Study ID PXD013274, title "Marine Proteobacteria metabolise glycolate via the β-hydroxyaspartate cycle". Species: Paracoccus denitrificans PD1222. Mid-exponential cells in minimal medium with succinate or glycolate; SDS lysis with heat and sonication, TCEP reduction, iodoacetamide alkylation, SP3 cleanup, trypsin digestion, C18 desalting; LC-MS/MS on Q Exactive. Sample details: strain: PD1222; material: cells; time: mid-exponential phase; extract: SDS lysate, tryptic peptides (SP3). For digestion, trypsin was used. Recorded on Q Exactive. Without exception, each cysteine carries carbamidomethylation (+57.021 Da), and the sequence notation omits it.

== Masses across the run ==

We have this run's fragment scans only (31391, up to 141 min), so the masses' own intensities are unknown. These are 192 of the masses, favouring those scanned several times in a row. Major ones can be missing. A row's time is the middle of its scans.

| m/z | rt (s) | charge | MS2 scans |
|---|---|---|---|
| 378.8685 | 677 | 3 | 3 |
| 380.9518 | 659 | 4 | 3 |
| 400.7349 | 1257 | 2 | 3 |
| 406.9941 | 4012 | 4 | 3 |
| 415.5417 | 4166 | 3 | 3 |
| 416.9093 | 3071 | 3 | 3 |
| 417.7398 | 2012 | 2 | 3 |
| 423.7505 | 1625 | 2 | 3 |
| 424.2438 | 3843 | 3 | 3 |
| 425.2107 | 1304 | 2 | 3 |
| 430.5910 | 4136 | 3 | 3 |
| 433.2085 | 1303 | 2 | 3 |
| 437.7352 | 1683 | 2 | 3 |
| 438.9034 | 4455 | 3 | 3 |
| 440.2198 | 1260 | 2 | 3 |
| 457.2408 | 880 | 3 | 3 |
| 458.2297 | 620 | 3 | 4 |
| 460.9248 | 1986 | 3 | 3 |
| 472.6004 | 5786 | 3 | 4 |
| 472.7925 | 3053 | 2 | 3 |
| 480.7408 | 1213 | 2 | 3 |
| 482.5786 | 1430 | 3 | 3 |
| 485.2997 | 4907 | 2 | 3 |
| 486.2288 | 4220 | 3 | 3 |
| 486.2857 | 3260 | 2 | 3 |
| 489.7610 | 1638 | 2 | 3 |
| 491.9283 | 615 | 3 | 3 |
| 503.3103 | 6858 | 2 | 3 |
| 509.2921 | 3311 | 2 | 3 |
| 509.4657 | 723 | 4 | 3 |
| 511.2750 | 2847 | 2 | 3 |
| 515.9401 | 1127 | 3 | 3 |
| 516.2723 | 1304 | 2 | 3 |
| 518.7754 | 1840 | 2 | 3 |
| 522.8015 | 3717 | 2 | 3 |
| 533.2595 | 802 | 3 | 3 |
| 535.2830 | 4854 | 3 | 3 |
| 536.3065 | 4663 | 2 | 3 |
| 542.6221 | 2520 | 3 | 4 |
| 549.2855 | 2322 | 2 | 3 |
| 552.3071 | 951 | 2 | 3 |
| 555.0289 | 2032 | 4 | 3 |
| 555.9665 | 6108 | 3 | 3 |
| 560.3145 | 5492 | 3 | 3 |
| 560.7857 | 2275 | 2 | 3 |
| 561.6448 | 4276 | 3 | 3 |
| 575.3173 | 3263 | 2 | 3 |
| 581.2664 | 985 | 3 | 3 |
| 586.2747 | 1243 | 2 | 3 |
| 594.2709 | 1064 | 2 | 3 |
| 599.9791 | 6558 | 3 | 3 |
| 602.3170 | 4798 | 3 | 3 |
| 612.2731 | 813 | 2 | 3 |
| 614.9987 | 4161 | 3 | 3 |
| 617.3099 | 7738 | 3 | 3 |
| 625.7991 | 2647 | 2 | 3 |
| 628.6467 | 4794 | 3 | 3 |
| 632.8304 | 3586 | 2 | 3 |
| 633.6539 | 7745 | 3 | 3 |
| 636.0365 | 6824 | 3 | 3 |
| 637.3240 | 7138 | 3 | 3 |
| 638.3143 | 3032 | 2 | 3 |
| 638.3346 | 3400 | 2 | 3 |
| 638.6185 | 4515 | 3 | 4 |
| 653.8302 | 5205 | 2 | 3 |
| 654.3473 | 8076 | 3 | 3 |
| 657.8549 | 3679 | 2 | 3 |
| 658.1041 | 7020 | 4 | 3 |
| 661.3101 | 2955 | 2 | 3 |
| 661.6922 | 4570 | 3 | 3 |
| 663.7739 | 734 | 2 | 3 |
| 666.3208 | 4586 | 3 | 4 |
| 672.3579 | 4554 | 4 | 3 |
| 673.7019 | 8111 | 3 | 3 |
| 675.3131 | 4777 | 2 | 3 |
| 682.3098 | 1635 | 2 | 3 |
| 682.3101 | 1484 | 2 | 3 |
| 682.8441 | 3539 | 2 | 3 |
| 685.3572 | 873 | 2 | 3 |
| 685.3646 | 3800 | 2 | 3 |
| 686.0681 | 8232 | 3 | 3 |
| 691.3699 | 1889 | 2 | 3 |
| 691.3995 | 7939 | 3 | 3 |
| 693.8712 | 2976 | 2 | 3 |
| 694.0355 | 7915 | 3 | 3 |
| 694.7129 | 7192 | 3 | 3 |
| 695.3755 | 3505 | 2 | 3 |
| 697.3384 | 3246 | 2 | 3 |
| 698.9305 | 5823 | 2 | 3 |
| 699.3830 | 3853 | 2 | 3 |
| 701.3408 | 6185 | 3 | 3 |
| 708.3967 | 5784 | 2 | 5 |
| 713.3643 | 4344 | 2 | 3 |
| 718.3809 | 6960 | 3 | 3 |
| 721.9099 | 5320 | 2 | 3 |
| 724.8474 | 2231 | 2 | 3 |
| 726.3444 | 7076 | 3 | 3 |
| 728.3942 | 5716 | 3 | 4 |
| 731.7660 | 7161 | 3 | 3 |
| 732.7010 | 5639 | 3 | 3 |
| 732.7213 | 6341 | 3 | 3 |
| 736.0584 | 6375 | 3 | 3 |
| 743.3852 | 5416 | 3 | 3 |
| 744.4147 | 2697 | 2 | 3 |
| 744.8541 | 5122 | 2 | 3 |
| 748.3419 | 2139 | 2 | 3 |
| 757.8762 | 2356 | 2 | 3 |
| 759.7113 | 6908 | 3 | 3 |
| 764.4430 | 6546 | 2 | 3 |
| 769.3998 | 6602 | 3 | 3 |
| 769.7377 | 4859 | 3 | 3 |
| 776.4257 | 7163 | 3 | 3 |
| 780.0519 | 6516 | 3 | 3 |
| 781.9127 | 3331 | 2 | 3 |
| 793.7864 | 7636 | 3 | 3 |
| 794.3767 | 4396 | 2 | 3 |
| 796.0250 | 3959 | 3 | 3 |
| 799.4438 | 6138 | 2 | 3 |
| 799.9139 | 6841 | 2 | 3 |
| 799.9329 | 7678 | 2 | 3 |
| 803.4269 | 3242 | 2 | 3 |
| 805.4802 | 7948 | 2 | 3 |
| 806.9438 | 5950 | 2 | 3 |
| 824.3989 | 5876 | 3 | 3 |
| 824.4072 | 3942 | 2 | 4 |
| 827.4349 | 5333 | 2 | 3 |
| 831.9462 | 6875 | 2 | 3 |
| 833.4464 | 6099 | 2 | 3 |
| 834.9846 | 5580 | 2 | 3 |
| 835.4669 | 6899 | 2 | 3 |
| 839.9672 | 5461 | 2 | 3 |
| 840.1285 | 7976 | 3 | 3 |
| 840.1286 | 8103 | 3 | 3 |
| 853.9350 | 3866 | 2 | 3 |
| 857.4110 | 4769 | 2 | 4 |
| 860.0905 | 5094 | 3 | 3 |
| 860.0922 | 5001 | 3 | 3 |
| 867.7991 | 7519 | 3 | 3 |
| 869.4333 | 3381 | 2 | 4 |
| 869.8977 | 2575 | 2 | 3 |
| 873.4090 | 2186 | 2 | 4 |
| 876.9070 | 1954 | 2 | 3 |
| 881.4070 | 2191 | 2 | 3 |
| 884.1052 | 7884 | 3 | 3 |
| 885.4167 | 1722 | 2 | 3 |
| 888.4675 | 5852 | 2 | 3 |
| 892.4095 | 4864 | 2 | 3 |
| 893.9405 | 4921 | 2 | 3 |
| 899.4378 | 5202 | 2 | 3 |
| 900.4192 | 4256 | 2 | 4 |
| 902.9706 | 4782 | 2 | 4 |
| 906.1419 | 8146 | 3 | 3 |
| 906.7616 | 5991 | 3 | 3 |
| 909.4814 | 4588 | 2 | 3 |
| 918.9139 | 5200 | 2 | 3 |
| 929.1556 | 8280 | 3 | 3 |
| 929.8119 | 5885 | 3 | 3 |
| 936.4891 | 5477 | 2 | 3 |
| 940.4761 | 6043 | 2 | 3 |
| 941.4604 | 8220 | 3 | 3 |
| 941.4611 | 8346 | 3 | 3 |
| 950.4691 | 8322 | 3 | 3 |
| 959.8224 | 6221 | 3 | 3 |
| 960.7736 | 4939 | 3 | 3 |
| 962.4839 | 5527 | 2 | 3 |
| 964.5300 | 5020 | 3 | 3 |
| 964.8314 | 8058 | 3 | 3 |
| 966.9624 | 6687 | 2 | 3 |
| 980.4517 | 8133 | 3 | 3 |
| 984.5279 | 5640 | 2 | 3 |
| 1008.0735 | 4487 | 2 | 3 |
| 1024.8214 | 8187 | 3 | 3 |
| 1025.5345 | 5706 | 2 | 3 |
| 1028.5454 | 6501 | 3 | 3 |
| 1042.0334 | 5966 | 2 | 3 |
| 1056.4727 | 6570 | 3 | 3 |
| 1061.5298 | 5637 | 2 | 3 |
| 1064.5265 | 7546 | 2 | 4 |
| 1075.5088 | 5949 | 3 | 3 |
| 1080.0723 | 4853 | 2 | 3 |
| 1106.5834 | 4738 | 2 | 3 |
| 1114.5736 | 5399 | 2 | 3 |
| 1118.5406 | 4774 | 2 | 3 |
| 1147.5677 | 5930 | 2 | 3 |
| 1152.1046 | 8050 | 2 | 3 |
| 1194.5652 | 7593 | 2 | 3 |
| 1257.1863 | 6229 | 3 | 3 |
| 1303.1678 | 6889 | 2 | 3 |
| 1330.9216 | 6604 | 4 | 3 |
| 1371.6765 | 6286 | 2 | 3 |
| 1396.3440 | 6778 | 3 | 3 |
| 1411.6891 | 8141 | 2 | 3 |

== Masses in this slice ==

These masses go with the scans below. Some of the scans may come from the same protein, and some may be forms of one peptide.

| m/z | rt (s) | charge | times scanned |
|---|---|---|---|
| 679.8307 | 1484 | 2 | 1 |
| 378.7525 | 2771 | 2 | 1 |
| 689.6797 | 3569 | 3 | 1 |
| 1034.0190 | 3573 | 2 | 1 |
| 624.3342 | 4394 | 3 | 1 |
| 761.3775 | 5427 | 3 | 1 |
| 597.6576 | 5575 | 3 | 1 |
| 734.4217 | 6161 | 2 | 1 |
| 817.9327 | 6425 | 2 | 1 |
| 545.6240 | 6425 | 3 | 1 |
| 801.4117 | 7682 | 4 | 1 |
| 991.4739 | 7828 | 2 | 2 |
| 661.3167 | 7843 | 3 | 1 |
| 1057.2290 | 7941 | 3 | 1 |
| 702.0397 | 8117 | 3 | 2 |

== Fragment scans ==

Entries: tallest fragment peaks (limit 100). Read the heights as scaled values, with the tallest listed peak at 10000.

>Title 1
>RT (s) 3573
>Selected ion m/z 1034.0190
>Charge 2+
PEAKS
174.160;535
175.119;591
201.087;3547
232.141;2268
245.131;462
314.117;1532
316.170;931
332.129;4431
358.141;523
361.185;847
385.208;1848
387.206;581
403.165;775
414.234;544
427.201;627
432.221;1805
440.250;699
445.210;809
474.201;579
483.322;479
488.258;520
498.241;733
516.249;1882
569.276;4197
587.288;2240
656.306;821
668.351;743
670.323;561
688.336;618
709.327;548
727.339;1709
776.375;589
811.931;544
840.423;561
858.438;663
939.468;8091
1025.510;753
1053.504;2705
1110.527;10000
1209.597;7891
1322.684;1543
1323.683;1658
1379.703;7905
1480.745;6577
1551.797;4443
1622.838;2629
Ions assigned:
y11	1110.527
y9	939.468
y14	1379.703
y12	1209.597
y15	1480.745
y16	1551.797
b3	332.129
y5	569.276
b2	201.087
y10	1053.504
y17	1622.838
y2	232.141
b6	587.288
b5	516.249
y4	432.221
b8-H2O	727.339
y13 isotope	1323.683
y13	1322.684
b3-H2O	314.117
int(AML)	316.170
y3	361.185
b4	445.210
prec-NH3 2+	1025.510
y6	668.351
b5-H2O	498.241
b9	858.438
b4-H2O	427.201
b7	688.336
y1	175.119
int(AMLA)	387.206
b7-H2O	670.323
b9-H2O	840.423
a5	488.258
int(ML)	245.131
Candidate peptides:
  EAMLAATGIVGNPSSVHAEGR (prob. 99%)
Protein: Cysteine desulfurase (Pden_3963, A1B935)

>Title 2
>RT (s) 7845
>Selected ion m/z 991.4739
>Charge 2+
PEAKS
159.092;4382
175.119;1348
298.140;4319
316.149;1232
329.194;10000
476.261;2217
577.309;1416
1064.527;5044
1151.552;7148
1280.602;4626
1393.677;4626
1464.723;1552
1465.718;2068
Ions assigned:
y3	329.194
y11	1151.552
y10	1064.527
y12	1280.602
y13	1393.677
b3-H2O	298.140
y4	476.261
y14 isotope	1465.718
y14	1464.723
y5	577.309
y1	175.119
b3	316.149
Candidate peptides:
  DSLMAALESGAEMVTFPGR (prob. 99%)
Protein: Cysteine desulfurase (Pden_3963, A1B935)

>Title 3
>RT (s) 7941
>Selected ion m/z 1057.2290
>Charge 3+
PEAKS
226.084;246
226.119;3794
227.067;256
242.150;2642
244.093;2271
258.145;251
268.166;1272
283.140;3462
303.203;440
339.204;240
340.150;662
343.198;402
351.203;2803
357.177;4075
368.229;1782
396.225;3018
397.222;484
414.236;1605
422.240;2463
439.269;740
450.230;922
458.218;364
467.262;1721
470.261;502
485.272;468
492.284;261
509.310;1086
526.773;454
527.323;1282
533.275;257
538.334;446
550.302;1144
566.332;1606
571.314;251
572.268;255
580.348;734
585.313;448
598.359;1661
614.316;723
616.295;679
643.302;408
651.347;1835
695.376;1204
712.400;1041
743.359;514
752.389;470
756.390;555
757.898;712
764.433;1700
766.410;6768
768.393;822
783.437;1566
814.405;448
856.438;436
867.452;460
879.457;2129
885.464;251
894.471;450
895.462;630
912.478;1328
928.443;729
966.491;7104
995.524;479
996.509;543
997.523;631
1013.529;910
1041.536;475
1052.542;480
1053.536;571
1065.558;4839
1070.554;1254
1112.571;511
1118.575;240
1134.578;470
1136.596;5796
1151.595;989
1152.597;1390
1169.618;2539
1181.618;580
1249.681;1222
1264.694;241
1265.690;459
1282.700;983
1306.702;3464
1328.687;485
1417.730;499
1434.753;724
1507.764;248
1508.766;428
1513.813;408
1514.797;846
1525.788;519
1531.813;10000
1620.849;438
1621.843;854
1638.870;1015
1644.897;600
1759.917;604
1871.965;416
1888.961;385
Ions assigned:
y15	1531.813
y9	966.491
y15 2+	766.410
y11	1136.596
y10	1065.558
int(IQD)	357.177
int(PQ)	226.119
y13	1306.702
int(PQG)	283.140
b4-H2O	396.225
y3	351.203
int(LQ)	242.150
b12	1169.618
y4	422.240
int(QD)	244.093
y8	879.457
y6	651.347
int(PQGLA)	467.262
y7	764.433
b6	598.359
int(PQGLAV)	566.332
b4	414.236
b8	783.437
b12-NH3	1152.597
b9	912.478
b5	527.323
b3-H2O	268.166
b11	1070.554
y12	1249.681
b7-NH3	695.376
y5	550.302
b5-H2O	509.310
b7	712.400
b16	1638.870
b13	1282.700
b10	1013.529
b16-NH3	1621.843
y15-NH3	1514.797
b6-H2O	580.348
y14	1434.753
y15-NH3 2+	757.898
b9-NH3	895.462
y17	1759.917
y16	1644.897
b10-NH3	996.509
b15	1525.788
int(IQDL)	470.261
y14-NH3	1417.730
b11-H2O	1052.542
b10-H2O	995.524
b9-H2O	894.471
b16-H2O	1620.849
b15-NH3	1508.766
y15-H2O	1513.813
int(TLQ)	343.198
int(TGV)	258.145
b15-H2O	1507.764
b13-H2O	1264.694
int(LPQ)	339.204
Candidate peptides:
  ATLQLANAETGVIQDLPQGLAVSDLTQAFGK (prob. 99%)
Protein: Cysteine desulfurase (Pden_3963, A1B935)

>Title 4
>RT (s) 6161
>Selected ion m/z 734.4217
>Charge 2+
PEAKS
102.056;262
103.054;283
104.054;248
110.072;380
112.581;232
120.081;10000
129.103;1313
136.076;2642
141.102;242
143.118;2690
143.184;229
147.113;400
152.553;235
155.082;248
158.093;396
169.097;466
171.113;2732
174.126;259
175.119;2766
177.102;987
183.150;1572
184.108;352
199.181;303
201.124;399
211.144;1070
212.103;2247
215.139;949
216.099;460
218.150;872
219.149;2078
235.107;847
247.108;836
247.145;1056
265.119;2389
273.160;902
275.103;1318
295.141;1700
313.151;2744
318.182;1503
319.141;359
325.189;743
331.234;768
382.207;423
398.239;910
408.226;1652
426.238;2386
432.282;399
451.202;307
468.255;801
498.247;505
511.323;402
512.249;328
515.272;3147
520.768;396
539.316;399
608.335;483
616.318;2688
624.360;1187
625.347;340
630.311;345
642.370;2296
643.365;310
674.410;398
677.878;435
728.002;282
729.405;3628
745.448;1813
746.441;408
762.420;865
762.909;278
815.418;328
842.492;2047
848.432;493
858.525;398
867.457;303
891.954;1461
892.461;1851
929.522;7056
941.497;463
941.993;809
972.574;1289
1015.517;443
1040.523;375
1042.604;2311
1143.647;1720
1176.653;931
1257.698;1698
Ions assigned:
y8	929.522
y6	729.405
y4	515.272
y1	175.119
int(PNT)	313.151
y5	616.318
b4	426.238
y9	1042.604
y7	842.492
y10	1143.647
int(PNT-H2O)	295.141
y11	1257.698
b4-H2O	408.226
a2	183.150
b2	211.144
a4	398.239
b3	325.189
y4-NH3	498.247
b6-H2O	608.335
y12 2+	677.878
a5	511.323
b5	539.316
y1-NH3	158.093
Candidate peptides:
  LPNTLSILTPGWR (prob. 99%)
Protein: Cysteine desulfurase (Pden_3963, A1B935)

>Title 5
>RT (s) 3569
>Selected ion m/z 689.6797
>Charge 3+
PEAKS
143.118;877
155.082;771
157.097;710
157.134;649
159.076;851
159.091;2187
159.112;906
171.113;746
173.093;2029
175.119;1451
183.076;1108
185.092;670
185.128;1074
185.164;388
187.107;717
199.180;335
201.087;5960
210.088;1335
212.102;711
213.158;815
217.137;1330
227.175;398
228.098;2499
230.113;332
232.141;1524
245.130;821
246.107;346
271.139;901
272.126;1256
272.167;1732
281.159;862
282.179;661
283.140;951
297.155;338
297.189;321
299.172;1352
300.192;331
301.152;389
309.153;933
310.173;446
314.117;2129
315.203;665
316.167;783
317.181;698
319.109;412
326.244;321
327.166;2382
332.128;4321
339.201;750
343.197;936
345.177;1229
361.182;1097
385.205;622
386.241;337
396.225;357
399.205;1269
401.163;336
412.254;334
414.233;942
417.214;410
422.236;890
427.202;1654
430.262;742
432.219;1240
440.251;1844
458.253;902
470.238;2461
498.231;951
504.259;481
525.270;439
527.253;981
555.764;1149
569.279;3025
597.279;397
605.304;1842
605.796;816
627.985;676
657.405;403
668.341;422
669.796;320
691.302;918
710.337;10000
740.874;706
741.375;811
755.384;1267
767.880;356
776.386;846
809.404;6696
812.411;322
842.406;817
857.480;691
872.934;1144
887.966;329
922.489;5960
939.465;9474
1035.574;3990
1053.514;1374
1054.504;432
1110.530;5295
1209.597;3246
The same neutral mass as scan 1, in a different charge state and at about the same time. Recurring here: scan 1's y3, y4, y5, y6, y9, y10, y11 and y12.
Ions assigned:
y9	939.465
b17-H2O 2+	809.404
b2	201.087
y11	1110.530
b3	332.128
y12	1209.597
y5	569.279
y9 2+	470.238
b3-H2O	314.117
a2	173.093
y12 2+	605.304
b4-H2O	427.202
y2	232.141
y1	175.119
y10	1053.514
int(ML-CO)	217.137
y7	755.384
int(PSS)	272.126
y4	432.219
y11 2+	555.764
b2-H2O	183.076
y3	361.182
int(LA)	185.128
y10 2+	527.253
b5-H2O	498.231
int(ATGI)	343.197
int(SV-CO)	159.112
int(VGN)	271.139
int(GI-CO)	143.118
int(TG)	159.076
y16 2+	776.386
int(ML)	245.130
y8	842.406
int(IV)	213.158
y15 2+ isotope	741.375
int(AML)	316.167
int(GI)	171.113
int(SV)	187.107
int(NP)	212.102
int(VG)	157.097
y15 2+	740.874
int(PS)	185.092
int(LA-CO)	157.134
y6	668.341
int(AATG)	301.152
int(IV-CO)	185.164
y16-NH3 2+	767.880
int(ATG)	230.113
Candidate peptides:
  EAMLAATGIVGNPSSVHAEGR (prob. 99%)
Protein: Cysteine desulfurase (Pden_3963, A1B935)

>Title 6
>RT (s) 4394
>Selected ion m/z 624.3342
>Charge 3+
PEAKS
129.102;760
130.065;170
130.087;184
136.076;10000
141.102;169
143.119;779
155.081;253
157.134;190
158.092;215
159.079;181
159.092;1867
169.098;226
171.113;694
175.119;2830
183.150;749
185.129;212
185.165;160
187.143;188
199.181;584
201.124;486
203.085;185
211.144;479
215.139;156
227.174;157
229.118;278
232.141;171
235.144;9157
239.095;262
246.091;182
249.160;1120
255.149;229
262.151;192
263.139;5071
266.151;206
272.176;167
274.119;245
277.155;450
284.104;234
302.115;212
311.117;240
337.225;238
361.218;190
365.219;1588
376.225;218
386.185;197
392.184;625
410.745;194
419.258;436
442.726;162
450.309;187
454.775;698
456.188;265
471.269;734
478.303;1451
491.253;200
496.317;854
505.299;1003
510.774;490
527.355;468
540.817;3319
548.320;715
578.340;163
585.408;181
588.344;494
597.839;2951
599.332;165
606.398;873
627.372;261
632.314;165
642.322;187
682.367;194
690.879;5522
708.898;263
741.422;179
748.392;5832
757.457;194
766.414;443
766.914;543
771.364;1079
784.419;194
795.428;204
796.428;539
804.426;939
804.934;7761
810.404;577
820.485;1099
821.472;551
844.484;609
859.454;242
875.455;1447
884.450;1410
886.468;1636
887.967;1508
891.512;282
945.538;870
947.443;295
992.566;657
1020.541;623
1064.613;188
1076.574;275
Ions assigned:
imm. Y	136.076
a2	235.144
y14 2+	804.934
y13 2+	748.392
y12 2+	690.879
b2	263.139
y10 2+	540.817
y11 2+	597.839
y1	175.119
imm. W	159.092
y15 2+	886.468
int(YL-CO)	249.160
y7-NH3	820.485
y9 2+	505.299
b14-H2O 2+	804.426
int(PL-CO)	183.150
y4	471.269
y8 2+	454.775
y9-NH3	992.566
int(YLD)	392.184
y14-NH3 2+	796.428
int(LD-CO)	201.124
int(PL)	211.144
int(YL)	277.155
y7 2+	419.258
y8-NH3	891.512
int(LD)	229.118
y5	627.372
int(DW-CO)	274.119
int(AP)	169.098
b3	376.225
y1-NH3	158.092
int(DW)	302.115
b4	491.253
y12-NH3 2+	682.367
y7-NH3 2+	410.745
int(AP-CO)	141.102
Candidate peptides:
  VYLDWNATAPLRPQAR (prob. 99%)
Protein: Cysteine desulfurase (Pden_3963, A1B935)
Apparently also in the isolation window: QRDEIELIASENIVSR (3+), giving y2 262.151, y3 361.218, y5 588.344, b5 642.322, b6 771.364, y8 875.455, b7 884.450

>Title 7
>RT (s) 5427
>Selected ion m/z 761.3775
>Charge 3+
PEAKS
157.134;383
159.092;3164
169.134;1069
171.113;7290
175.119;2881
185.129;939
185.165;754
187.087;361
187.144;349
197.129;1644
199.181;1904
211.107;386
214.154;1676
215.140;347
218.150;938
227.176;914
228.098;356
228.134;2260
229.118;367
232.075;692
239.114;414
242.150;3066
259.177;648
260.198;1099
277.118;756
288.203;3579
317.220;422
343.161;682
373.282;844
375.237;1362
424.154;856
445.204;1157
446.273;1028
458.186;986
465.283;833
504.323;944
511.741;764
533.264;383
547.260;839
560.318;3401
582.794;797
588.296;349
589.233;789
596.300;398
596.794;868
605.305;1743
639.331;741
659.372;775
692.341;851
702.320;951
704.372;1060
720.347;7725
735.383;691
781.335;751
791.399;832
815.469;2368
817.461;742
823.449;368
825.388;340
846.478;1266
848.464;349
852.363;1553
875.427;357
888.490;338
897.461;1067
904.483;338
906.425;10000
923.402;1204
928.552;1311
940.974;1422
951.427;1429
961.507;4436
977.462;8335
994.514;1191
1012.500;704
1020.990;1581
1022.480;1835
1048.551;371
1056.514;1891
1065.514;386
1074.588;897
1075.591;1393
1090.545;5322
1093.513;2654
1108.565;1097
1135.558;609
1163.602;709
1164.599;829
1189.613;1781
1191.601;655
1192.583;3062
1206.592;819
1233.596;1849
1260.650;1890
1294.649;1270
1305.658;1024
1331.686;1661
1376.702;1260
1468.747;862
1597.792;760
Ions assigned:
y7	906.425
y8	977.462
y6	720.347
b2	171.113
y9	1090.545
y2	288.203
y5	560.318
imm. W	159.092
b3	242.150
b12	1192.583
y1	175.119
b11	1093.513
y19 2+	1056.514
y11	1260.650
b10	1022.480
y10	1189.613
int(PVEHAA)	605.305
a3	214.154
y12	1331.686
int(PV)	197.129
y18 2+	1020.990
b9	951.427
y17 2+	940.974
y3	375.237
b14	1376.702
y7-NH3 2+	445.204
int(PV-CO)	169.134
y16 2+	897.461
y4	446.273
b13	1305.658
int(LA)	185.129
b12 2+	596.794
y13	1468.747
b11 2+	547.260
b10 2+	511.741
y14	1597.792
int(AC)	232.075
a11	1065.514
int(VE-H2O)	211.107
int(LA-CO)	157.134
int(VE)	229.118
Candidate peptides:
  GLACSPVEHAAVLAWCNASLR (prob. 99%)
Protein: Cysteine desulfurase (Pden_3963, A1B935)
Apparently also in the isolation window: IITHPNFNGNTLDNDIMLIK (3+), giving b2 227.176, y2 260.198, y3 373.282, b4 465.283, y4 504.323, b7 823.449, y7 846.478, y8 961.507, b9 994.514, y9 1074.588

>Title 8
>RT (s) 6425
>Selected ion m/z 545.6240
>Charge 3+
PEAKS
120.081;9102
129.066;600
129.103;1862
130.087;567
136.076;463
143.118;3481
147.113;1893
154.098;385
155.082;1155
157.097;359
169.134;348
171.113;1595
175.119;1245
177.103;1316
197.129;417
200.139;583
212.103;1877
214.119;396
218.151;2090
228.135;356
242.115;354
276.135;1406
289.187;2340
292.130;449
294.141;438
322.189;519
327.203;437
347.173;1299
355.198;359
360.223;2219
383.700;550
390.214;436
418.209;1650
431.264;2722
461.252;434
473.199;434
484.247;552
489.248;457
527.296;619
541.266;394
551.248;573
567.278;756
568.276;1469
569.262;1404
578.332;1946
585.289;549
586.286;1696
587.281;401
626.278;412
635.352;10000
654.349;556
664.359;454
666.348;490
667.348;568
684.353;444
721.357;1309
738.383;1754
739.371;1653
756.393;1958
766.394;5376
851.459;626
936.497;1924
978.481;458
Ions assigned:
y7	635.352
imm. F	120.081
y8	766.394
int(IG-CO)	143.118
y5	431.264
y3	289.187
y4	360.223
y2	218.151
b8	756.393
y6	578.332
y10	936.497
y1	147.113
b3-H2O	212.103
y1-H2O	129.103
b8-H2O	738.383
b6	586.286
b8-NH3	739.371
int(IG)	171.113
b6-H2O	568.276
int(GFA)	276.135
b6-NH3	569.262
int(GFAA)	347.173
b9-H2O	851.459
b2	129.066
y2-H2O	200.139
y1-NH3	130.087
y8 2+	383.700
b5	473.199
int(AAA)	214.119
int(NL)	228.135
Candidate peptides:
  AGTENLIGIMGFAAAAK (prob. 99%)
Protein: Cysteine desulfurase (Pden_3963, A1B935)

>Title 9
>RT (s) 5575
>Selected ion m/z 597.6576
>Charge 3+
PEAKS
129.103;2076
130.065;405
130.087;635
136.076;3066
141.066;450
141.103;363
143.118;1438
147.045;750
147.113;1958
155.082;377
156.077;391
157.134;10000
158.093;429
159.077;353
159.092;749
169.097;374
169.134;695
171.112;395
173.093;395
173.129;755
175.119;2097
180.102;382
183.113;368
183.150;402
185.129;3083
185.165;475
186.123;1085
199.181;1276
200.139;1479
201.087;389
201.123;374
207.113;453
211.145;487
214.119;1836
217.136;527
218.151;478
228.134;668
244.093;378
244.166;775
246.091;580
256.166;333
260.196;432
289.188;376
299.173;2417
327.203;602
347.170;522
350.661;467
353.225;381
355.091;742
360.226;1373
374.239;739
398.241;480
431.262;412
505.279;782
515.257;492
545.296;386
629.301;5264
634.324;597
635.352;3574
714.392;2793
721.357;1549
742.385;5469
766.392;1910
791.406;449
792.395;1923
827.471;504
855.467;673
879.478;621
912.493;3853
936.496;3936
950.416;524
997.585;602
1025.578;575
Relative to scan 8, this peptide measures about 156.10 Da heavier. Recurring here: that scan's y1, y2, y3, y4, y5, y7, y8 and y10. Shifted by that mass: that scan's b5 to 629.301 (b6 here), b6 to 742.385 (b7 here), b8 to 912.493 (b9 here).
Ions assigned:
b7	742.385
b6	629.301
y10	936.496
b9	912.493
y7	635.352
a7	714.392
y1-H2O	129.103
y1	147.113
y8	766.392
int(AAA)	214.119
y2-H2O	200.139
y4	360.226
b8	855.467
y1-NH3	130.087
y9	879.478
a10	997.585
b10	1025.578
int(GFAA)	347.170
a8	827.471
b5	515.257
int(NLIG)	398.241
y2	218.151
y5	431.262
y3	289.188
y2-NH3	201.123
Candidate peptides:
  RAGTENLIGIMGFAAAAK (prob. 99%)
Protein: Cysteine desulfurase (Pden_3963, A1B935)

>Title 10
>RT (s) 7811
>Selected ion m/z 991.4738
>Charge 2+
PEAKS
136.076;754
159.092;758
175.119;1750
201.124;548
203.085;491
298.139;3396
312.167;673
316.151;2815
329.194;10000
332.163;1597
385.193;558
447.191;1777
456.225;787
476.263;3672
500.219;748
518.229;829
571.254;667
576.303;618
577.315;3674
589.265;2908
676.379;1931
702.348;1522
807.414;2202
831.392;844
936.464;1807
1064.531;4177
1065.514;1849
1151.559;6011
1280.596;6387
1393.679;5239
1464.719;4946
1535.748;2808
The same precursor as scan 2. The peaks in common include scan 2's y3, y4, y5, y10, y11, y12, y13 and y14.
Ions assigned:
y3	329.194
y12	1280.596
y11	1151.559
y13	1393.679
y14	1464.719
y10	1064.531
y5	577.315
y4	476.263
b3-H2O	298.139
b6	589.265
b3	316.151
y15	1535.748
y7	807.414
y6	676.379
y8	936.464
b4	447.191
y1	175.119
int(SLM)	332.163
b7	702.348
b8	831.392
b5	518.229
b5-H2O	500.219
y3-NH3	312.167
b6-H2O	571.254
int(SL)	201.124
int(MA)	203.085
Candidate peptides:
  DSLMAALESGAEMVTFPGR (prob. 99%)
Protein: Cysteine desulfurase (Pden_3963, A1B935)

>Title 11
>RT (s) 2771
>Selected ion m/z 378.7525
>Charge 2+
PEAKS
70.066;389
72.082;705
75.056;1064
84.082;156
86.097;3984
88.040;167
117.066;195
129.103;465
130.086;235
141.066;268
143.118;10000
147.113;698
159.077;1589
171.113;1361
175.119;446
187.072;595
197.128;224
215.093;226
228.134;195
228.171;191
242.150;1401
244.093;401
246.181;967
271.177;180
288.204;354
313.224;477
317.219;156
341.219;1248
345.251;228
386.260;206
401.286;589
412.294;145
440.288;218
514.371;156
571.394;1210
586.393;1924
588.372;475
Ions assigned:
a2	143.118
imm. L/I	86.097
y6	586.393
int(IGA)	242.150
b2	171.113
int(GALV)	341.219
y2	246.181
imm. V	72.082
y1	147.113
y1-H2O	129.103
y1-NH3	130.086
y3	345.251
b3	228.134
y2-H2O	228.171
imm. K-NH3	84.082
Candidate peptides:
  GIGALVVK (prob. 98%)
Protein: Cysteine desulfurase (Pden_3963, A1B935)

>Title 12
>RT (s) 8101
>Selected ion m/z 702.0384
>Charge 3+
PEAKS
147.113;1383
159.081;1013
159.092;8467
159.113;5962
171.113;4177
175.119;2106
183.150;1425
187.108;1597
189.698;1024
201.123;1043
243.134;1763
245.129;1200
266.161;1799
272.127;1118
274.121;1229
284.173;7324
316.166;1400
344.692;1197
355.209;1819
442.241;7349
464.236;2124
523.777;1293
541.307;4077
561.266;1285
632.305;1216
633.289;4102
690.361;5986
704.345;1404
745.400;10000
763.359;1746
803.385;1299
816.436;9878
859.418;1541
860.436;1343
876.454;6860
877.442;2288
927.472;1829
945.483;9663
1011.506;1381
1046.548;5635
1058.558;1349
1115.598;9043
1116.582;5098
Ions assigned:
y7	745.400
y8	816.436
y9	945.483
y11	1115.598
imm. W	159.092
y4	442.241
y2	284.173
b7	876.454
b6	690.361
int(VS-CO)	159.113
b9	1046.548
int(LG)	171.113
y5	541.307
y9-H2O 2+	464.236
y9-H2O	927.472
y3	355.209
y2-H2O	266.161
int(IE)	243.134
int(PFAFNW)	763.359
int(VS)	187.108
b7-NH3	859.418
a2	183.150
int(PFA)	316.166
y1	147.113
y10	1058.558
int(PF)	245.129
y6 2+	344.692
Candidate peptides:
  IPFAFNWLGIEAGFVSAHK (prob. 99%)
Protein: Cysteine desulfurase (Pden_3963, A1B935)

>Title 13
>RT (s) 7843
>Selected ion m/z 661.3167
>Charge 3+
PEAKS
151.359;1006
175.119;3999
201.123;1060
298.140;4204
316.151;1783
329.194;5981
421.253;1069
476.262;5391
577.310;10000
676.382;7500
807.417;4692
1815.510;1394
Same neutral mass as scan 10, at another charge. The peaks in common include that scan's b3, y1, y3, y4, y5, y6 and y7.
Ions assigned:
y5	577.310
y6	676.382
y3	329.194
y4	476.262
y7	807.417
b3-H2O	298.140
y1	175.119
b3	316.151
int(SL)	201.123
Candidate peptides:
  DSLMAALESGAEMVTFPGR (prob. 90%)
Protein: Cysteine desulfurase (Pden_3963, A1B935)

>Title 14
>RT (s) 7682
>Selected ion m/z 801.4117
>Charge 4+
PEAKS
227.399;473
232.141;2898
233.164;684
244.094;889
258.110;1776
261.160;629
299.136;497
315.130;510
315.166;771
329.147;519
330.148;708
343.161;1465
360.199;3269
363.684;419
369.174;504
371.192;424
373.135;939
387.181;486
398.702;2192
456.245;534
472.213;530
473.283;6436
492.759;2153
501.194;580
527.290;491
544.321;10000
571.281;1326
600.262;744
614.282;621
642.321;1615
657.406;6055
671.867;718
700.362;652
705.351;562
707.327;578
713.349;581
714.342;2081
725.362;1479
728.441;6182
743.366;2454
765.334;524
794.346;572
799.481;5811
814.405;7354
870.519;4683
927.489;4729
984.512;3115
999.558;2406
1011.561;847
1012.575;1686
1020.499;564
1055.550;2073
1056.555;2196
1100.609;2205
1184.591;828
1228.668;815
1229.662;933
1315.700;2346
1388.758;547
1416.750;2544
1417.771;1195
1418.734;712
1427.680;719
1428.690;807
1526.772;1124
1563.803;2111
Ions assigned:
y5	544.321
b8	814.405
y4	473.283
y7	728.441
y6	657.406
y8	799.481
b9	927.489
y9	870.519
y3	360.199
b10	984.512
y2	232.141
y15	1416.750
b7	743.366
y10	999.558
y14	1315.700
y11	1100.609
b11 isotope	1056.555
b8-H2O 2+	398.702
b10 2+	492.759
y16	1563.803
b15 2+	714.342
b11	1055.550
int(GAE)	258.110
b6	642.321
b7-H2O	725.362
int(GADV)	343.161
b5	571.281
int(EGAD)	373.135
y13 isotope	1229.662
int(GAD)	244.094
b12	1184.591
y13	1228.668
b15 isotope	1428.690
b15	1427.680
int(IF-CO)	233.164
y15-NH3 2+	700.362
int(IF)	261.160
b4	472.213
int(AEGA)	329.147
int(GAEG)	315.130
y5-NH3	527.290
int(LGAE)	371.192
Candidate peptides:
  AREDVATALGAEGADVIFTSGATEAAALALQGR (prob. 99%)
Protein: Cysteine desulfurase (Pden_3963, A1B935)

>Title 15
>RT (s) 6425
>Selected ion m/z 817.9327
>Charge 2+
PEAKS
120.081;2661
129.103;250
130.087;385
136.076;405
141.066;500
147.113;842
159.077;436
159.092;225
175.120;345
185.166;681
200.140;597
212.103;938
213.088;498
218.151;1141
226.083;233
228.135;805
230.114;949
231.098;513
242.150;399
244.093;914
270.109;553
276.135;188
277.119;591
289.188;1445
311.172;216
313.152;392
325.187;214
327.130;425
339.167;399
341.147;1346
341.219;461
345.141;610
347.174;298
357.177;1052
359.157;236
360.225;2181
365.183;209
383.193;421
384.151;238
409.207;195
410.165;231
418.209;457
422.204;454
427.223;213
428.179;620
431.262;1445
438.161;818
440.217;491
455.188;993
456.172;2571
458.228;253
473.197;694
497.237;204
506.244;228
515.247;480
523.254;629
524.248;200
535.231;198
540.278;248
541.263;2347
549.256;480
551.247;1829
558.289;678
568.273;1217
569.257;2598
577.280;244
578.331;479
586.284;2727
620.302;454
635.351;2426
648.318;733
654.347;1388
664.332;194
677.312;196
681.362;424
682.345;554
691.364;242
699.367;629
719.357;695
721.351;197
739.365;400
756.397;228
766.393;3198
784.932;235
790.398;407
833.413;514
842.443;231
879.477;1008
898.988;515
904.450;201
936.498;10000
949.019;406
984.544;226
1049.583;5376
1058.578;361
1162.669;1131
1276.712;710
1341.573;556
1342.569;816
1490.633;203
Same neutral mass as scan 8, in a different charge state and at about the same time. Recurring here: that scan's y2, y3, y4, y5, y6, y7, y8 and y10.
Ions assigned:
y10	936.498
y11	1049.583
y8	766.393
b6	586.284
imm. F	120.081
b6-NH3	569.257
b5-NH3	456.172
y7	635.351
y4	360.225
y3	289.188
y5	431.262
b4-H2O	341.147
b6-H2O	568.273
y2	218.151
y12	1162.669
int(ENL)	357.177
y9	879.477
b5-H2O	455.188
b3	230.114
b3-H2O	212.103
int(EN)	244.093
y1	147.113
int(NL)	228.135
y13	1276.712
b5	473.197
a6	558.289
b7	699.367
int(TEN)	345.141
y2-H2O	200.140
b7-NH3	682.345
int(TE)	231.098
int(GT-H2O)	141.066
int(TE-H2O)	213.088
y6	578.331
int(NLI)	341.219
int(GT)	159.077
int(TEN-H2O)	327.130
b7-H2O	681.362
b8-NH3	739.365
int(ENL-H2O)	339.167
y1-NH3	130.087
int(GFAA)	347.174
int(TENL)	458.228
y1-H2O	129.103
b4	359.157
int(EN-H2O)	226.083
b8	756.397
int(GFA)	276.135
Candidate peptides:
  AGTENLIGIMGFAAAAK (prob. 99%)
Protein: Cysteine desulfurase (Pden_3963, A1B935)

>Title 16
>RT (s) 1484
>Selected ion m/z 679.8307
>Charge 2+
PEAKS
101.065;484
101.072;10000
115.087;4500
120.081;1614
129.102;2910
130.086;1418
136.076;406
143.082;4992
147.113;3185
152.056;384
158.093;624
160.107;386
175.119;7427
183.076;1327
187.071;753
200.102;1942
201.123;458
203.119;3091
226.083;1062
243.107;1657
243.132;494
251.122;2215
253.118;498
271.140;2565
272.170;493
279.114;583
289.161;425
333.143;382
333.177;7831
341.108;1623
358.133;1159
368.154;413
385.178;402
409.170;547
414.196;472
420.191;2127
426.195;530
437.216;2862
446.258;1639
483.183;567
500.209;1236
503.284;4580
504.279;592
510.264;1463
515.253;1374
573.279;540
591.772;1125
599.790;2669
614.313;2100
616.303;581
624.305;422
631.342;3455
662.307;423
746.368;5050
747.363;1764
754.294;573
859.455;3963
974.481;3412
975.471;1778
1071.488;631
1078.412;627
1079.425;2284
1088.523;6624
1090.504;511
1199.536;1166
Ions assigned:
imm. Q	101.072
y3	333.177
y10	1088.523
y7	746.368
b2	143.082
y5	503.284
a2	115.087
y8	859.455
y6	631.342
y9	974.481
y1	147.113
y1-H2O	129.102
y11-H2O 2+	599.790
b3	271.140
y6-NH3	614.313
int(AQ)	200.102
int(QN)	243.107
y4	446.258
y1-NH3	130.086
b5	500.209
int(QND)	358.133
int(GE)	187.071
y10-NH3	1071.488
b5-NH3	483.183
int(LDQG)	414.196
b4-NH3	368.154
Candidate peptides:
  AAQNDLDQGIGEK (prob. 99%)
Protein: Cysteine desulfurase (Pden_3963, A1B935)

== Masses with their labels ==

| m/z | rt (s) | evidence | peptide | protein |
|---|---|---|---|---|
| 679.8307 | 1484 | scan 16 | AAQNDLDQGIGEK | Cysteine desulfurase (A1B935) |
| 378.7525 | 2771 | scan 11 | GIGALVVK | Cysteine desulfurase (A1B935) |
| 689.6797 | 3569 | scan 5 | EAMLAATGIVGNPSSVHAEGR | Cysteine desulfurase (A1B935) |
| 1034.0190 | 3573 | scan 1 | EAMLAATGIVGNPSSVHAEGR | Cysteine desulfurase (A1B935) |
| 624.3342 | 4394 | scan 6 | VYLDWNATAPLRPQAR | Cysteine desulfurase (A1B935) |
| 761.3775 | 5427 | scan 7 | GLACSPVEHAAVLAWCNASLR | Cysteine desulfurase (A1B935) |
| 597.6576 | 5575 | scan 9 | RAGTENLIGIMGFAAAAK | Cysteine desulfurase (A1B935) |
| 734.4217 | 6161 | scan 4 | LPNTLSILTPGWR | Cysteine desulfurase (A1B935) |
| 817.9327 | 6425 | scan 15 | AGTENLIGIMGFAAAAK | Cysteine desulfurase (A1B935) |
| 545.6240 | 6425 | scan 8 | AGTENLIGIMGFAAAAK | Cysteine desulfurase (A1B935) |
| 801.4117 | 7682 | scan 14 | AREDVATALGAEGADVIFTSGATEAAALALQGR | Cysteine desulfurase (A1B935) |
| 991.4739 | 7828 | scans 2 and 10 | DSLMAALESGAEMVTFPGR | Cysteine desulfurase (A1B935) |
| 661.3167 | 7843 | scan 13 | DSLMAALESGAEMVTFPGR | Cysteine desulfurase (A1B935) |
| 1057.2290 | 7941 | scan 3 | ATLQLANAETGVIQDLPQGLAVSDLTQAFGK | Cysteine desulfurase (A1B935) |
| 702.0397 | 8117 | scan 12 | IPFAFNWLGIEAGFVSAHK | Cysteine desulfurase (A1B935) |

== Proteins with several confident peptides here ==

- Scans 1, 2, 3, 4, 5, 6, 7, 8, 9, 10, 11, 12, 13, 14, 15 and 16: 12 peptides of Cysteine desulfurase (Pden_3963, A1B935). These scans cover residues 4-40, 49-102, 117-166, 172-179, 198-228, 234-252 and 257-269 of its 355 residues.